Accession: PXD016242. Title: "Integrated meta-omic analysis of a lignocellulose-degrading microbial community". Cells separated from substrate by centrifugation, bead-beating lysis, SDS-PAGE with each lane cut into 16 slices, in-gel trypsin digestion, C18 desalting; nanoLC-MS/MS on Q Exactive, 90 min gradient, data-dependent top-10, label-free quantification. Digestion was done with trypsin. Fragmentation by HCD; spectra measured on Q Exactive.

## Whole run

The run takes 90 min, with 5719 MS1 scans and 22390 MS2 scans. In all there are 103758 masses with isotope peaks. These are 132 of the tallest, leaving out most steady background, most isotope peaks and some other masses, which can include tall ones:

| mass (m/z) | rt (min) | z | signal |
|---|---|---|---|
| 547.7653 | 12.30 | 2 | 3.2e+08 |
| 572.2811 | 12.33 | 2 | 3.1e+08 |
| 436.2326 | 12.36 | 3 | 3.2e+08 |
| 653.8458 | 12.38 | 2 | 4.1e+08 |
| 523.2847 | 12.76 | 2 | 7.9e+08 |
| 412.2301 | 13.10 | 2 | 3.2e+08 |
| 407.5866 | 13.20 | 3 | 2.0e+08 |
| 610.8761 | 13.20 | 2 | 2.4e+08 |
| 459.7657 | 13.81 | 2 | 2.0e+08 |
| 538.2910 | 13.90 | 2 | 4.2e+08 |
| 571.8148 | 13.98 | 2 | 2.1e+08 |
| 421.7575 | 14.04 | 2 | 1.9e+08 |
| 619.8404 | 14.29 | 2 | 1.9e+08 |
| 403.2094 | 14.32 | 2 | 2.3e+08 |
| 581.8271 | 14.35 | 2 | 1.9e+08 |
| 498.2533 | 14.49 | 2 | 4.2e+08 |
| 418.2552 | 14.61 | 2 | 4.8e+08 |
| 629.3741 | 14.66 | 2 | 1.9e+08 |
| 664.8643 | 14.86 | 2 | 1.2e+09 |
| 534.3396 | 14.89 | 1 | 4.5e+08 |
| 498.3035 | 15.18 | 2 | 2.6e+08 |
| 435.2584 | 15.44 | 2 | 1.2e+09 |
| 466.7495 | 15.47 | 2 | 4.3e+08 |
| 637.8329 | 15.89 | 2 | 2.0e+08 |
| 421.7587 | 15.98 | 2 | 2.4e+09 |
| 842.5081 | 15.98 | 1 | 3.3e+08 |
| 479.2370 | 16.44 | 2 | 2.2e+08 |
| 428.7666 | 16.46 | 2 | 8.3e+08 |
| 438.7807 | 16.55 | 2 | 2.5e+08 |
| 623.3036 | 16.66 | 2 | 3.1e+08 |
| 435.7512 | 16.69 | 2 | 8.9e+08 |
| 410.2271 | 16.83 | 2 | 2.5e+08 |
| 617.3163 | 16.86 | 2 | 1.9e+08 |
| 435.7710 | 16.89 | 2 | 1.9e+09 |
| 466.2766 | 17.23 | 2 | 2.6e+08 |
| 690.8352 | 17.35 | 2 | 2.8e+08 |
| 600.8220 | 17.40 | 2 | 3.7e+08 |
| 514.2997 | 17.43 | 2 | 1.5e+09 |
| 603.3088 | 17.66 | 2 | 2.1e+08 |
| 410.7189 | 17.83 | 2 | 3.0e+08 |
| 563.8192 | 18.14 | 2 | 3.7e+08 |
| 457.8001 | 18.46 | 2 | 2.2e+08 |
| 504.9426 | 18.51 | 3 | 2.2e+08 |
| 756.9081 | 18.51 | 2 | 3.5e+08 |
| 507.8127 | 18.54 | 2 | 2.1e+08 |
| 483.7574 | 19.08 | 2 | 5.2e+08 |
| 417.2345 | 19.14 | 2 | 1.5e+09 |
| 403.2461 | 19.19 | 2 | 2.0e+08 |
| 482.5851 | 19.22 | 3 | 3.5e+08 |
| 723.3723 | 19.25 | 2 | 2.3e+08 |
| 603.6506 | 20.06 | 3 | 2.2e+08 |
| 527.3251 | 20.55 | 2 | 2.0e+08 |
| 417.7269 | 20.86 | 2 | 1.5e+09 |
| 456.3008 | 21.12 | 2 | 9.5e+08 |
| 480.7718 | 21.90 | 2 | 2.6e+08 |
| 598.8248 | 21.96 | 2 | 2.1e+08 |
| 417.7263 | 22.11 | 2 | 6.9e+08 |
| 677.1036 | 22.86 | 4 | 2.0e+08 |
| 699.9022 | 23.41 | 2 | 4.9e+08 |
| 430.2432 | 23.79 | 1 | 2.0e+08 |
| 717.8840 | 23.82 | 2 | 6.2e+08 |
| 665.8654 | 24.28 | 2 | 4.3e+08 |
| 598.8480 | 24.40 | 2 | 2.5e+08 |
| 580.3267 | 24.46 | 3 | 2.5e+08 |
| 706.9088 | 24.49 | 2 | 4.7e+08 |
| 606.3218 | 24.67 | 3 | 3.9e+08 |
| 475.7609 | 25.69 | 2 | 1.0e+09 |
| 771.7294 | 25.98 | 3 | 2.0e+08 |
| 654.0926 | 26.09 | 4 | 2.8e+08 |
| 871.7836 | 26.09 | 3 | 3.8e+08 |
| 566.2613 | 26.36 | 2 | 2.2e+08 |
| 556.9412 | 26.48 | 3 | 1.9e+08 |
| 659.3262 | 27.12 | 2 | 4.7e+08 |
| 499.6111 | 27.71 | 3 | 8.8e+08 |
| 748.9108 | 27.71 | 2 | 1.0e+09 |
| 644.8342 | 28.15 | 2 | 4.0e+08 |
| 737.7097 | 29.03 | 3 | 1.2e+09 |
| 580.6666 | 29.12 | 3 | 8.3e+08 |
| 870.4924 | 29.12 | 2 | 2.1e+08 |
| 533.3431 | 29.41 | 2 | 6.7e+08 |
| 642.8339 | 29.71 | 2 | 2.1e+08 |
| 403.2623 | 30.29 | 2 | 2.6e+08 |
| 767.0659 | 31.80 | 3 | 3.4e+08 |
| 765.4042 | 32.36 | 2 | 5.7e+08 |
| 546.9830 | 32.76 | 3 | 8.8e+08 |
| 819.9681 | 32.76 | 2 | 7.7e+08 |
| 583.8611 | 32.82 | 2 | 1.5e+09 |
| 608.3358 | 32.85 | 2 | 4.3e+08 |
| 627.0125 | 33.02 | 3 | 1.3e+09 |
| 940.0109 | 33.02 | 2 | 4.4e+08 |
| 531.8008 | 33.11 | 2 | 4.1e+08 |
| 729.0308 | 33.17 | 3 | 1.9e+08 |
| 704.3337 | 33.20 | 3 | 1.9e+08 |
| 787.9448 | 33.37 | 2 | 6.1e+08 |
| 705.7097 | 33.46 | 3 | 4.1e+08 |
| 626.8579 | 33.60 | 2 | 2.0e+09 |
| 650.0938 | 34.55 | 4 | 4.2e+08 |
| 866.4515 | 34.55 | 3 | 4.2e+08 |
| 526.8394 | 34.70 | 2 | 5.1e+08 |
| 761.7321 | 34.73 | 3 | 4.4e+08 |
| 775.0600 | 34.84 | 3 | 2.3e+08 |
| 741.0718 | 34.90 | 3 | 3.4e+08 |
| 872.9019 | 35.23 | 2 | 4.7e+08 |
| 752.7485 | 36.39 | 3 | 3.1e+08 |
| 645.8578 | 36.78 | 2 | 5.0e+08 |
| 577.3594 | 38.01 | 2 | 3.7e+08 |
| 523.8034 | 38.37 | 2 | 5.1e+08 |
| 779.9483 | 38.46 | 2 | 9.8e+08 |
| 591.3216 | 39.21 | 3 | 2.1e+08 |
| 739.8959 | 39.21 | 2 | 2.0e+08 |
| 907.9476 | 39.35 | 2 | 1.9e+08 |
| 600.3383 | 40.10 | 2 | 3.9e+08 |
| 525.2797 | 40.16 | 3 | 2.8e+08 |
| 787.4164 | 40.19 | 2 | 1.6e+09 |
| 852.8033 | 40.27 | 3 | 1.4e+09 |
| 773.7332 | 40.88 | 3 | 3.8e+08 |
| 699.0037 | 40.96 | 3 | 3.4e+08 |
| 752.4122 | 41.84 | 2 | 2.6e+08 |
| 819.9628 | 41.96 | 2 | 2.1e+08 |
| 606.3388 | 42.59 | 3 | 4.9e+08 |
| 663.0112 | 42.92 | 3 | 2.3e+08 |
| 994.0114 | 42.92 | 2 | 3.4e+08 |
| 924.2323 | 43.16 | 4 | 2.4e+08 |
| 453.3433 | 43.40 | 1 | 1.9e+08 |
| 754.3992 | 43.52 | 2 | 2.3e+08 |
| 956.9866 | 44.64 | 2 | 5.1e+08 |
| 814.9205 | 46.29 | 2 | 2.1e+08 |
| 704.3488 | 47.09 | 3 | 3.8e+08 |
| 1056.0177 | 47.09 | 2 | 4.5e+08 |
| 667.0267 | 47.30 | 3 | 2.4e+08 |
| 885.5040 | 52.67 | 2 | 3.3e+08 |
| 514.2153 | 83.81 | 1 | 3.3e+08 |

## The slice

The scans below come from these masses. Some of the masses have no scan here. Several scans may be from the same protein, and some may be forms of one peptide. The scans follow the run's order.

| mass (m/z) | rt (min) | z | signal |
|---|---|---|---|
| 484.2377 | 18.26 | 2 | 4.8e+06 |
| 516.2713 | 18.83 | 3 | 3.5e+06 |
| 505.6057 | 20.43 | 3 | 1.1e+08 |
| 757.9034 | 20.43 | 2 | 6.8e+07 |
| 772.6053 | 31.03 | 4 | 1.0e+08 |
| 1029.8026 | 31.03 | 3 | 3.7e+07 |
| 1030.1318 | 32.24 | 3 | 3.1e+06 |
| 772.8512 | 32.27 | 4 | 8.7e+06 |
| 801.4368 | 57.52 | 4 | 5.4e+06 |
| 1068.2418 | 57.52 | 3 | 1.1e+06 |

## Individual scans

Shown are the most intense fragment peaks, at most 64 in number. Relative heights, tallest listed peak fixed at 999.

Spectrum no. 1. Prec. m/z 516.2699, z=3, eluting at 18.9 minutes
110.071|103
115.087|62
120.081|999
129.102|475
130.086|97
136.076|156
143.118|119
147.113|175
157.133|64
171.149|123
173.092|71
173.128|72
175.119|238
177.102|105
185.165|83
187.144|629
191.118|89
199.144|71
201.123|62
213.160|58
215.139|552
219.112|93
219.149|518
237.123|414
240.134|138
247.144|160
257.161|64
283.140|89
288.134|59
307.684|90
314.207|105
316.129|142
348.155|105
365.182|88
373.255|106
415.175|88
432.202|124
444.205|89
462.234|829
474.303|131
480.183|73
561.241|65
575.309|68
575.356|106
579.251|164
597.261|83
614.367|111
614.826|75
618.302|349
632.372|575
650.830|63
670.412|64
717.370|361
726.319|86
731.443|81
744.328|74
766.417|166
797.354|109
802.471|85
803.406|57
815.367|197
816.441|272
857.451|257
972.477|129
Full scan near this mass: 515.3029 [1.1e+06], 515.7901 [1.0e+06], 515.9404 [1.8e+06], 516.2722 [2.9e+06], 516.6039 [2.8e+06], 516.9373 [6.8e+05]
Proposed sequence: VFAEKDPANIPW(diox)K
Match probability: 90%
Source protein: Glyceraldehyde-3-phosphate dehydrogenase (gap, B5Y8H9, Coprothermobacter proteolyticus)
Ion assignments: {"147.113": "y1", "365.182": "y2", "462.234": "y3", "857.451": "y7", "650.830": "y11(2+)", "247.144": "b2", "972.477": "b9", "129.102": "y1-H2O", "130.086": "y1-NH3", "348.155": "y2-NH3", "219.149": "a2", "283.140": "int PAN", "444.205": "int AEKD", "120.081": "imm. F"}
Looks chimeric with: ESGHSVFAVGTTVVR (3+), giving y1 175.119, y3 373.255, y4 474.303, b6 597.261, y6 632.372, y7 731.443, b7 744.328, y8 802.471, b8 815.367

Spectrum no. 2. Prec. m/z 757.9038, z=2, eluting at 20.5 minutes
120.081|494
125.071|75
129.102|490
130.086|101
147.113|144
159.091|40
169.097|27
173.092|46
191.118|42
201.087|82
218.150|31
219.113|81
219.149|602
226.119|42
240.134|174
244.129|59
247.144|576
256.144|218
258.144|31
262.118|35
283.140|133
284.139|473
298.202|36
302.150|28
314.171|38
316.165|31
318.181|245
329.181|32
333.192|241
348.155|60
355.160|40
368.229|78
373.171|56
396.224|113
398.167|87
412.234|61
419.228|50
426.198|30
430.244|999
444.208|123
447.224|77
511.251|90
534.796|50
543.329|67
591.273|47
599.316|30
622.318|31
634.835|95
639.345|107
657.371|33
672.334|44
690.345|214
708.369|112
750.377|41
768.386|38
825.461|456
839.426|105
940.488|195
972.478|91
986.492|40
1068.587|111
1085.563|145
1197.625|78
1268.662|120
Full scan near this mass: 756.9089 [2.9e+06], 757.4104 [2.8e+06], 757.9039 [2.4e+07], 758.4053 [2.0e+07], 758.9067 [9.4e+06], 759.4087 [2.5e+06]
Against scan 1, the neutral mass is about 31.99 Da lighter. Shared peaks include scan 1's b2, b9 and y1. Shifted by that mass, divided by the ion's charge: scan 1's y2 to 333.192, y3 to 430.244, y7 to 825.461, y11(2+) to 634.835.
Proposed sequence: VFAEKDPANIPWK
Match probability: 99%
Source protein: Glyceraldehyde-3-phosphate dehydrogenase (gap, B5Y8H9, Coprothermobacter proteolyticus)
Ion assignments: {"147.113": "y1", "333.192": "y2", "430.244": "y3", "543.329": "y4", "657.371": "y5", "825.461": "y7", "940.488": "y8", "1068.587": "y9", "534.796": "y9(2+)", "1197.625": "y10", "599.316": "y10(2+)", "1268.662": "y11", "634.835": "y11(2+)", "708.369": "y12(2+)", "247.144": "b2", "318.181": "b3", "447.224": "b4", "690.345": "b6", "972.478": "b9", "1085.563": "b10", "129.102": "y1-H2O", "130.086": "y1-NH3", "316.165": "y2-NH3", "412.234": "y3-H2O", "672.334": "b6-H2O", "219.149": "a2", "419.228": "a4", "169.097": "int PA", "173.092": "int AE-CO", "191.118": "int FA-CO", "201.087": "int AE", "219.113": "int FA", "240.134": "int EK-H2O", "244.129": "int KD", "256.144": "int PW-CO", "258.144": "int EK", "283.140": "int PAN", "284.139": "int PW", "329.181": "int AEK", "348.155": "int FAE", "355.160": "int EKD-H2O", "373.171": "int EKD", "396.224": "int PANI", "398.167": "int DPAN", "444.208": "int AEKD", "120.081": "imm. F", "159.091": "imm. W"}

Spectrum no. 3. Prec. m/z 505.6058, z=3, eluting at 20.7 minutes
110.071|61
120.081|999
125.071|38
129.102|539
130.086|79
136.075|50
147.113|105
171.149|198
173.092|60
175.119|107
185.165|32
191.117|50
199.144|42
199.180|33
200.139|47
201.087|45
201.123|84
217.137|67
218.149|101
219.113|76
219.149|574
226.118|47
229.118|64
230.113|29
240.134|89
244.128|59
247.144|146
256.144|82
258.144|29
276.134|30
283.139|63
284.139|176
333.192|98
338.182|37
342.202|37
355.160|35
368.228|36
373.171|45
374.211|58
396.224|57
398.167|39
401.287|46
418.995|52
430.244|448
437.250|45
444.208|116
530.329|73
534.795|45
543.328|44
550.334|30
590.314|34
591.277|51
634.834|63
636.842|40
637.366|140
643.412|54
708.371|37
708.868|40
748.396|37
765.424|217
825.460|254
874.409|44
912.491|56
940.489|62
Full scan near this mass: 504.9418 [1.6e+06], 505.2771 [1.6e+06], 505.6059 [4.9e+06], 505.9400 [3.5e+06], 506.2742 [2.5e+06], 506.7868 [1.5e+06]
The same neutral mass as scan 2, in a different charge state and at about the same time. Recurring here: scan 2's y2, y3, y4, y7, y8, y9(2+), y11(2+) and y12(2+).
Proposed sequence: VFAEKDPANIPWK
Match probability: 99%
Source protein: Glyceraldehyde-3-phosphate dehydrogenase (gap, B5Y8H9, Coprothermobacter proteolyticus)
Ion assignments: {"147.113": "y1", "333.192": "y2", "430.244": "y3", "543.328": "y4", "825.460": "y7", "940.489": "y8", "534.795": "y9(2+)", "634.834": "y11(2+)", "708.371": "y12(2+)", "247.144": "b2", "129.102": "y1-H2O", "130.086": "y1-NH3", "590.314": "y10-H2O(2+)", "219.149": "a2", "173.092": "int AE-CO", "191.117": "int FA-CO", "201.087": "int AE", "219.113": "int FA", "240.134": "int EK-H2O", "244.128": "int KD", "256.144": "int PW-CO", "258.144": "int EK", "283.139": "int PAN", "284.139": "int PW", "355.160": "int EKD-H2O", "373.171": "int EKD", "396.224": "int PANI", "398.167": "int DPAN", "444.208": "int AEKD", "120.081": "imm. F", "708.868": "y12(2+) isotope"}

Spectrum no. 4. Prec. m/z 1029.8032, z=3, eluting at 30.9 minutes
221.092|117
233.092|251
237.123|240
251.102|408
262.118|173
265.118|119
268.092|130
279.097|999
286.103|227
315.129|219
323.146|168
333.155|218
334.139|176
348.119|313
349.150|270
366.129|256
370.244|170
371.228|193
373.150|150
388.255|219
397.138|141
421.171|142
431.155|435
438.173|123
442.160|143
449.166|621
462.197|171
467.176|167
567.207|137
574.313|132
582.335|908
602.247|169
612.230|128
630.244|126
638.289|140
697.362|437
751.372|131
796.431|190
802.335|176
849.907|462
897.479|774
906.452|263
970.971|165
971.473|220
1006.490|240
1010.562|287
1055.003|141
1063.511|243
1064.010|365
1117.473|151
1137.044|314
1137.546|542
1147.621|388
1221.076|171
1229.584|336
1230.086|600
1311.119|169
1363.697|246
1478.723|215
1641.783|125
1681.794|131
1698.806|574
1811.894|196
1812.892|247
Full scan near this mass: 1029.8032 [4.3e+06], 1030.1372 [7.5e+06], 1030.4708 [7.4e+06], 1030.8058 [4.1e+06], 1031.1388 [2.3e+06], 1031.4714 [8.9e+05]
Proposed sequence: YDSTYGQFNAEIGYDTDHITVDGHQIK
Match probability: 99%
Source protein: Glyceraldehyde-3-phosphate dehydrogenase (gap, B5Y8H9, Coprothermobacter proteolyticus)
Ion assignments: {"388.255": "y3", "582.335": "y5", "697.362": "y6", "796.431": "y7", "897.479": "y8", "1010.562": "y9", "1147.621": "y10", "574.313": "y10(2+)", "1363.697": "y12", "1478.723": "y13", "1641.783": "y14", "1698.806": "y15", "849.907": "y15(2+)", "1811.894": "y16", "906.452": "y16(2+)", "970.971": "y17(2+)", "1006.490": "y18(2+)", "1063.511": "y19(2+)", "1137.044": "y20(2+)", "1229.584": "y22(2+)", "1311.119": "y23(2+)", "279.097": "b2", "366.129": "b3", "467.176": "b4", "630.244": "b5", "370.244": "y3-H2O", "371.228": "y3-NH3", "1681.794": "y15-NH3", "1055.003": "y19-NH3(2+)", "1221.076": "y22-NH3(2+)", "348.119": "b3-H2O", "449.166": "b4-H2O", "612.230": "b5-H2O", "251.102": "a2", "602.247": "a5", "221.092": "int YG", "237.123": "int TY-CO", "262.118": "int FN", "265.118": "int TY", "315.129": "int NAE", "323.146": "int GHQ", "333.155": "int GQF", "349.150": "int YGQ", "438.173": "int DGHQ", "462.197": "int FNAE", "971.473": "y17(2+) isotope", "1064.010": "y19(2+) isotope", "1137.546": "y20(2+) isotope", "1230.086": "y22(2+) isotope", "1812.892": "y16 isotope"}

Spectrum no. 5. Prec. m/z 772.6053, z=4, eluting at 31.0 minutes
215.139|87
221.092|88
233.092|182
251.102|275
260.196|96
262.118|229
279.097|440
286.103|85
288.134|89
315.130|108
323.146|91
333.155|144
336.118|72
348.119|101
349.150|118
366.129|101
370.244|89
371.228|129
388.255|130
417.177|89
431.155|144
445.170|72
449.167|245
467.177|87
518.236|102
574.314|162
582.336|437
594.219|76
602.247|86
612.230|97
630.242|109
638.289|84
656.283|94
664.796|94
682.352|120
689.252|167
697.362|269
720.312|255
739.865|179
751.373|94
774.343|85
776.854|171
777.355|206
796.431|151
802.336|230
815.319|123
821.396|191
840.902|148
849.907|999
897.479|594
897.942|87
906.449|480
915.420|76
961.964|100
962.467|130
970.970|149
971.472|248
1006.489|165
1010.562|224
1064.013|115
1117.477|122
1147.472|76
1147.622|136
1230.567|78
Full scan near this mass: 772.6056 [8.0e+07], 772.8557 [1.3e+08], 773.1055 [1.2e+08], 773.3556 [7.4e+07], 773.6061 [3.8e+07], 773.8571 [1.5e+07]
The same neutral mass as scan 4, at another charge and at about the same time. Recurring here: scan 4's y8, y9, y10, y10(2+), y15(2+), y16(2+), y17(2+) and y18(2+).
Proposed sequence: YDSTYGQFNAEIGYDTDHITVDGHQIK
Match probability: 99%
Source protein: Glyceraldehyde-3-phosphate dehydrogenase (gap, B5Y8H9, Coprothermobacter proteolyticus)
Ion assignments: {"260.196": "y2", "388.255": "y3", "582.336": "y5", "697.362": "y6", "796.431": "y7", "897.479": "y8", "1010.562": "y9", "1147.622": "y10", "574.314": "y10(2+)", "682.352": "y12(2+)", "739.865": "y13(2+)", "821.396": "y14(2+)", "849.907": "y15(2+)", "906.449": "y16(2+)", "970.970": "y17(2+)", "1006.489": "y18(2+)", "279.097": "b2", "366.129": "b3", "467.177": "b4", "630.242": "b5", "815.319": "b7", "1147.472": "b10", "370.244": "y3-H2O", "371.228": "y3-NH3", "840.902": "y15-H2O(2+)", "897.942": "y16-NH3(2+)", "961.964": "y17-H2O(2+)", "348.119": "b3-H2O", "449.167": "b4-H2O", "612.230": "b5-H2O", "251.102": "a2", "602.247": "a5", "215.139": "int IT", "221.092": "int YG", "262.118": "int FN", "315.130": "int NAE", "323.146": "int GHQ", "333.155": "int GQF", "336.118": "int GYD", "349.150": "int YGQ", "962.467": "y17-H2O(2+) isotope", "971.472": "y17(2+) isotope"}

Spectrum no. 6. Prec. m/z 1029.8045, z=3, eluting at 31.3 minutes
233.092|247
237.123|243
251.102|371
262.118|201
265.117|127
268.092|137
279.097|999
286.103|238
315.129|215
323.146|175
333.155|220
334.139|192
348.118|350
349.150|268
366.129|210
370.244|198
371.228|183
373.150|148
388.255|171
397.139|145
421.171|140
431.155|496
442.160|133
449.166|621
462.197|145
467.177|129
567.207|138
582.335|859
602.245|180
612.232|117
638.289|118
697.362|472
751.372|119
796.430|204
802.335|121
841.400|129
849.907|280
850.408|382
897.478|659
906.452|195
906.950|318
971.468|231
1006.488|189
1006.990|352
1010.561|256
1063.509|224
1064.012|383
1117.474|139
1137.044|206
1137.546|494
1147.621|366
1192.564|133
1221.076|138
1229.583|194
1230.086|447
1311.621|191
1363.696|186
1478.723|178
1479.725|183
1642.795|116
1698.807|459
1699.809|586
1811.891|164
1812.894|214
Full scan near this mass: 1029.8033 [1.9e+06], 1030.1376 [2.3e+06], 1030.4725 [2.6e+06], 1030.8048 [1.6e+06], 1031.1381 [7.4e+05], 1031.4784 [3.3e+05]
Same neutral mass as scan 5, at another charge and at about the same time. The peaks in common include scan 5's y6, y7, y8, y9, y10, y15(2+), y16(2+) and y18(2+).
Proposed sequence: YDSTYGQFNAEIGYDTDHITVDGHQIK
Match probability: 99%
Source protein: Glyceraldehyde-3-phosphate dehydrogenase (gap, B5Y8H9, Coprothermobacter proteolyticus)
Ion assignments: {"388.255": "y3", "582.335": "y5", "697.362": "y6", "796.430": "y7", "897.478": "y8", "1010.561": "y9", "1147.621": "y10", "1363.696": "y12", "1478.723": "y13", "1698.807": "y15", "849.907": "y15(2+)", "1811.891": "y16", "906.452": "y16(2+)", "1006.488": "y18(2+)", "1063.509": "y19(2+)", "1137.044": "y20(2+)", "1229.583": "y22(2+)", "279.097": "b2", "366.129": "b3", "467.177": "b4", "370.244": "y3-H2O", "371.228": "y3-NH3", "841.400": "y15-NH3(2+)", "1192.564": "y21-NH3(2+)", "1221.076": "y22-NH3(2+)", "348.118": "b3-H2O", "449.166": "b4-H2O", "612.232": "b5-H2O", "251.102": "a2", "237.123": "int TY-CO", "262.118": "int FN", "265.117": "int TY", "315.129": "int NAE", "323.146": "int GHQ", "333.155": "int GQF", "349.150": "int YGQ", "462.197": "int FNAE", "850.408": "y15(2+) isotope", "906.950": "y16(2+) isotope", "1006.990": "y18(2+) isotope", "1064.012": "y19(2+) isotope", "1137.546": "y20(2+) isotope", "1230.086": "y22(2+) isotope", "1479.725": "y13 isotope", "1699.809": "y15 isotope", "1812.894": "y16 isotope"}

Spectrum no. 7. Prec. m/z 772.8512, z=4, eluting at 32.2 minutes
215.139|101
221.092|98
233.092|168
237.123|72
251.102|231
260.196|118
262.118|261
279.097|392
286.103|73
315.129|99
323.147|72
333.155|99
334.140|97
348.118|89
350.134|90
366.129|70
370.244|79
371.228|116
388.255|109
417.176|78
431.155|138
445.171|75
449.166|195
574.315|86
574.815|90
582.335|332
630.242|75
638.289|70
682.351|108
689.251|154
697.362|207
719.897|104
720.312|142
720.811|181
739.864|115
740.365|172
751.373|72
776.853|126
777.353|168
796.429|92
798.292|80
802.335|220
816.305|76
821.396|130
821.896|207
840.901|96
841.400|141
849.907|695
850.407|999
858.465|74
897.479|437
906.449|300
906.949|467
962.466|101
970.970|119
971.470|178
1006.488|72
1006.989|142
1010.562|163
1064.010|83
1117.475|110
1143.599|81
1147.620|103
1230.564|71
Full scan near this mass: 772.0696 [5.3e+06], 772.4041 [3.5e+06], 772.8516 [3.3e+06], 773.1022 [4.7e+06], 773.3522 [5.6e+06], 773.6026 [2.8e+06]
Against scan 5, the neutral mass is about 0.98 Da heavier. The peaks in common include scan 5's y10(2+), y12(2+), y13(2+), y14(2+), y15(2+), y16(2+), y17(2+) and y18(2+). Moved by the same mass: that scan's b7 to 816.305.
Proposed sequence: YDSTYGQ(deam)FNAEIGYDTDHITVDGHQIK
Match probability: 70%
Could also be: YDSTYGQFN(deam)AEIGYDTDHITVDGHQIK (20%); YDSTYGQFNAEIGYDTDHITVDGHQIK with an M+1 precursor (5%)
Source protein: Glyceraldehyde-3-phosphate dehydrogenase (gap, B5Y8H9, Coprothermobacter proteolyticus)
Ion assignments (top candidate): {"260.196": "y2", "388.255": "y3", "582.335": "y5", "697.362": "y6", "796.429": "y7", "897.479": "y8", "1010.562": "y9", "1147.620": "y10", "574.315": "y10(2+)", "682.351": "y12(2+)", "739.864": "y13(2+)", "821.396": "y14(2+)", "849.907": "y15(2+)", "906.449": "y16(2+)", "970.970": "y17(2+)", "1006.488": "y18(2+)", "279.097": "b2", "366.129": "b3", "630.242": "b5", "816.305": "b7", "370.244": "y3-H2O", "371.228": "y3-NH3", "840.901": "y15-H2O(2+)", "841.400": "y15-NH3(2+)", "348.118": "b3-H2O", "449.166": "b4-H2O", "798.292": "b7-H2O", "251.102": "a2", "215.139": "int IT", "221.092": "int YG", "262.118": "int FN", "315.129": "int NAE", "323.147": "int GHQ", "333.155": "int FNA", "334.140": "int GQ(deam)F", "350.134": "int YGQ(deam)", "574.815": "y10(2+) isotope", "740.365": "y13(2+) isotope", "821.896": "y14(2+) isotope", "850.407": "y15(2+) isotope", "906.949": "y16(2+) isotope", "971.470": "y17(2+) isotope", "1006.989": "y18(2+) isotope"}

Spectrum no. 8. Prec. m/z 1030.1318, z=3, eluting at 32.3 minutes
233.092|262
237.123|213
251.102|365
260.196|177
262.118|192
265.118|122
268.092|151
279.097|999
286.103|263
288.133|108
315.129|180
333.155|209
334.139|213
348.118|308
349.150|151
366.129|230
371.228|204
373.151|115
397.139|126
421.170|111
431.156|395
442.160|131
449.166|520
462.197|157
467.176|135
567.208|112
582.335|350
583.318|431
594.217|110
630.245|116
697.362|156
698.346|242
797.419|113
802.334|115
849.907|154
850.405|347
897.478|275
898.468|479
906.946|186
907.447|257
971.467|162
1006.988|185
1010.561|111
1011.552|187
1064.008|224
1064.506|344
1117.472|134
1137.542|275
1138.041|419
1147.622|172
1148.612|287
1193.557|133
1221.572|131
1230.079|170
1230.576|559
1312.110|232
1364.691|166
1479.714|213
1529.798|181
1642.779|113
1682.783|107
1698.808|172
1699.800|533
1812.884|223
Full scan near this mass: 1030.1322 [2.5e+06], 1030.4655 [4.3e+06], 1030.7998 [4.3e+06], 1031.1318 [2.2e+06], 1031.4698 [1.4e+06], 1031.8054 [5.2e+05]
Compared with scan 5, the neutral mass is about 0.98 Da heavier. Shared peaks include that scan's b2, b3, b4, b5 and y2. Shifted by that mass: scan 5's y5 to 583.318, y6 to 698.346, y7 to 797.419, y8 to 898.468, y9 to 1011.552.
Proposed sequence: YDSTYGQFNAEIGYDTDHITVDGHQ(deam)IK
Match probability: 90%
Source protein: Glyceraldehyde-3-phosphate dehydrogenase (gap, B5Y8H9, Coprothermobacter proteolyticus)
Ion assignments: {"260.196": "y2", "583.318": "y5", "698.346": "y6", "797.419": "y7", "898.468": "y8", "1011.552": "y9", "1148.612": "y10", "1364.691": "y12", "1479.714": "y13", "1642.779": "y14", "1699.800": "y15", "850.405": "y15(2+)", "1812.884": "y16", "906.946": "y16(2+)", "971.467": "y17(2+)", "1006.988": "y18(2+)", "1064.008": "y19(2+)", "1137.542": "y20(2+)", "1230.079": "y22(2+)", "279.097": "b2", "366.129": "b3", "467.176": "b4", "630.245": "b5", "371.228": "y3-H2O", "1682.783": "y15-NH3", "1221.572": "y22-NH3(2+)", "348.118": "b3-H2O", "449.166": "b4-H2O", "251.102": "a2", "237.123": "int TY-CO", "262.118": "int FN", "265.118": "int TY", "315.129": "int NAE", "333.155": "int GQF", "349.150": "int YGQ", "462.197": "int FNAE", "907.447": "y16(2+) isotope", "1064.506": "y19(2+) isotope", "1138.041": "y20(2+) isotope"}

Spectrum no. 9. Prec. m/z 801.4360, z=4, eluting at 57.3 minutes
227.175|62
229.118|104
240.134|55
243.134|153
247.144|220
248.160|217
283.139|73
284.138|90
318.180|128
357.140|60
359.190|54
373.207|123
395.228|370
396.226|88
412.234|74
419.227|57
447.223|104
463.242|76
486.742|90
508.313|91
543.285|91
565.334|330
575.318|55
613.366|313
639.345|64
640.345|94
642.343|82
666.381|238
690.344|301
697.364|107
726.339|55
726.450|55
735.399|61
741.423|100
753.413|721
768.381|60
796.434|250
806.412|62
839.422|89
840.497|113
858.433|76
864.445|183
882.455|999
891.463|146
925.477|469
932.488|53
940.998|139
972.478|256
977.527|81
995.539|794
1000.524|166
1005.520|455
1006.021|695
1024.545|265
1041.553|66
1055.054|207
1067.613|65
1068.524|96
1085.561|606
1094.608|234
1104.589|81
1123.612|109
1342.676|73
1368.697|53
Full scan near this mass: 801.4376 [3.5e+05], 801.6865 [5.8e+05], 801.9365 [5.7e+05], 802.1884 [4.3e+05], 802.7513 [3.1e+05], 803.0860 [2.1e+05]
Relative to scan 2, this peptide measures about 1687.92 Da heavier. Recurring here: scan 2's b2, b3, b4, b6, b9 and b10.
Proposed sequence: VFAEKDPANIPWKDLGVEVVIESTGLFTK
Match probability: 99%
Source protein: Glyceraldehyde-3-phosphate dehydrogenase (gap, B5Y8H9, Coprothermobacter proteolyticus)
Ion assignments: {"248.160": "y2", "395.228": "y3", "508.313": "y4", "565.334": "y5", "666.381": "y6", "753.413": "y7", "882.455": "y8", "995.539": "y9", "1094.608": "y10", "247.144": "b2", "318.180": "b3", "447.223": "b4", "575.318": "b5", "690.344": "b6", "858.433": "b8", "972.478": "b9", "486.742": "b9(2+)", "1085.561": "b10", "543.285": "b10(2+)", "1368.697": "b12", "806.412": "b14(2+)", "891.463": "b16(2+)", "940.998": "b17(2+)", "1005.520": "b18(2+)", "1055.054": "b19(2+)", "1104.589": "b20(2+)", "735.399": "y7-H2O", "864.445": "y8-H2O", "977.527": "y9-H2O", "932.488": "b17-NH3(2+)", "419.227": "a4", "229.118": "int DL", "243.134": "int IE", "283.139": "int PAN", "284.138": "int PW", "359.190": "int STGL", "396.226": "int PANI", "412.234": "int PWK", "640.345": "int PWKDL", "697.364": "int PWKDLG", "1006.021": "b18(2+) isotope"}

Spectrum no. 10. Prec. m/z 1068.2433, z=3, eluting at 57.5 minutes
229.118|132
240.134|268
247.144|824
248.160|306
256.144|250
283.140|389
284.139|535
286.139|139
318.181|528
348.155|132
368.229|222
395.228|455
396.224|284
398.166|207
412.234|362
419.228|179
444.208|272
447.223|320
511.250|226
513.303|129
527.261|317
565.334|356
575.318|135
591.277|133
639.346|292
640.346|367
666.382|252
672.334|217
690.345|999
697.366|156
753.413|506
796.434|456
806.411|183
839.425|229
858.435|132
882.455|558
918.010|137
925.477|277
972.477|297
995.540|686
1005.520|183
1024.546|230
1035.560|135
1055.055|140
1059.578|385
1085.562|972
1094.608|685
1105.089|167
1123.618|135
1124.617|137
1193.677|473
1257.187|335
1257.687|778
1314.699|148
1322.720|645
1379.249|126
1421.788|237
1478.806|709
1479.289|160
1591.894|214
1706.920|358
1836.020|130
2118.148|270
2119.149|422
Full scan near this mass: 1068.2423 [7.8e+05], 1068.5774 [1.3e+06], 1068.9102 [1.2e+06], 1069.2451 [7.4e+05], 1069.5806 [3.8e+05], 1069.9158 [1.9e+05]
The same neutral mass as scan 9, in a different charge state and at about the same time. Recurring here: that scan's y2, y3, y5, y6, y7, y8, y9 and y10.
Proposed sequence: VFAEKDPANIPWKDLGVEVVIESTGLFTK
Match probability: 99%
Source protein: Glyceraldehyde-3-phosphate dehydrogenase (gap, B5Y8H9, Coprothermobacter proteolyticus)
Ion assignments: {"248.160": "y2", "395.228": "y3", "565.334": "y5", "666.382": "y6", "753.413": "y7", "882.455": "y8", "995.540": "y9", "1094.608": "y10", "1193.677": "y11", "1322.720": "y12", "1421.788": "y13", "1478.806": "y14", "1591.894": "y15", "1706.920": "y16", "918.010": "y17(2+)", "2118.148": "y19", "1059.578": "y19(2+)", "1257.187": "y23(2+)", "1314.699": "y24(2+)", "247.144": "b2", "318.181": "b3", "447.223": "b4", "575.318": "b5", "690.345": "b6", "858.435": "b8", "972.477": "b9", "1085.562": "b10", "806.411": "b14(2+)", "1005.520": "b18(2+)", "1055.055": "b19(2+)", "672.334": "b6-H2O", "419.228": "a4", "229.118": "int DL", "256.144": "int PW-CO", "283.140": "int PAN", "284.139": "int PW", "286.139": "int DLG", "348.155": "int FAE", "396.224": "int PANI", "398.166": "int DPAN", "412.234": "int PWK", "444.208": "int AEKD", "527.261": "int PWKD", "640.346": "int PWKDL", "697.366": "int PWKDLG", "1257.687": "y23(2+) isotope", "2119.149": "y19 isotope"}

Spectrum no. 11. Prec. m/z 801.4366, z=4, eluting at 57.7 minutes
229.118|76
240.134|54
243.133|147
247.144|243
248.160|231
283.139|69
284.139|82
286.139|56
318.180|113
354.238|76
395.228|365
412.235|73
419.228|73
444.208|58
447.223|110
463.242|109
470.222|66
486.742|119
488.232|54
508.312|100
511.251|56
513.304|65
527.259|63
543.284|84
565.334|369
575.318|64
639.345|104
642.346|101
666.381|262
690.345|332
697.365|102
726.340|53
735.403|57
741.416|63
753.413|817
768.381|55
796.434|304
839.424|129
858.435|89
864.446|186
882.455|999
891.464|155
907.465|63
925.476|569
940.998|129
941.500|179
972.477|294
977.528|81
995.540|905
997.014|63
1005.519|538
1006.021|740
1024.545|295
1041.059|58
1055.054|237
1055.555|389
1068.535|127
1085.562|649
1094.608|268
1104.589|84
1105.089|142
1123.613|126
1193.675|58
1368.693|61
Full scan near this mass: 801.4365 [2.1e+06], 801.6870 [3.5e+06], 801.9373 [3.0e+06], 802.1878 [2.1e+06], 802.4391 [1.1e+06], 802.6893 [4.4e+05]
The same precursor as scan 9 and at about the same time. The peaks in common include scan 9's y3, y4, y5, y6, y7, y8, y9 and y10.
Proposed sequence: VFAEKDPANIPWKDLGVEVVIESTGLFTK
Match probability: 90%
Source protein: Glyceraldehyde-3-phosphate dehydrogenase (gap, B5Y8H9, Coprothermobacter proteolyticus)
Ion assignments: {"248.160": "y2", "395.228": "y3", "508.312": "y4", "565.334": "y5", "666.381": "y6", "753.413": "y7", "882.455": "y8", "995.540": "y9", "1094.608": "y10", "1193.675": "y11", "247.144": "b2", "318.180": "b3", "447.223": "b4", "575.318": "b5", "690.345": "b6", "858.435": "b8", "972.477": "b9", "486.742": "b9(2+)", "1085.562": "b10", "543.284": "b10(2+)", "1368.693": "b12", "891.464": "b16(2+)", "940.998": "b17(2+)", "1005.519": "b18(2+)", "1055.054": "b19(2+)", "1104.589": "b20(2+)", "735.403": "y7-H2O", "864.446": "y8-H2O", "977.528": "y9-H2O", "1068.535": "b10-NH3", "997.014": "b18-NH3(2+)", "419.228": "a4", "229.118": "int DL", "243.133": "int IE", "283.139": "int PAN", "284.139": "int PW", "286.139": "int DLG", "412.235": "int PWK", "444.208": "int AEKD", "470.222": "int EKDP", "527.259": "int PWKD", "697.365": "int PWKDLG", "941.500": "b17(2+) isotope", "1006.021": "b18(2+) isotope", "1055.555": "b19(2+) isotope", "1105.089": "b20(2+) isotope"}

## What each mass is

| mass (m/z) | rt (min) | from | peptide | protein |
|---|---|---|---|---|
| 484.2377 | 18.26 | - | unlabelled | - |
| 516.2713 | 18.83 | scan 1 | VFAEKDPANIPW(diox)K | gap |
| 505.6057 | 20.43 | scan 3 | VFAEKDPANIPWK | gap |
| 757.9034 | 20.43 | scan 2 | VFAEKDPANIPWK | gap |
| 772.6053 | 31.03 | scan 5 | YDSTYGQFNAEIGYDTDHITVDGHQIK | gap |
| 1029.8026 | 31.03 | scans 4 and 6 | YDSTYGQFNAEIGYDTDHITVDGHQIK | gap |
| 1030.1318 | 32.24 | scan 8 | YDSTYGQFNAEIGYDTDHITVDGHQ(deam)IK | gap |
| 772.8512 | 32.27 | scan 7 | YDSTYGQ(deam)FNAEIGYDTDHITVDGHQIK (modification uncertain) | gap |
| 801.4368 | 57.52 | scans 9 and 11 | VFAEKDPANIPWKDLGVEVVIESTGLFTK | gap |
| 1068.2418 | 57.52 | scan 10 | VFAEKDPANIPWKDLGVEVVIESTGLFTK | gap |

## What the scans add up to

- Scans 1, 2, 3, 4, 5, 6, 7, 8, 9, 10 and 11: 3 peptides of Glyceraldehyde-3-phosphate dehydrogenase (gap, B5Y8H9, Coprothermobacter proteolyticus). These scans cover residues 47-102 of its 336 residues.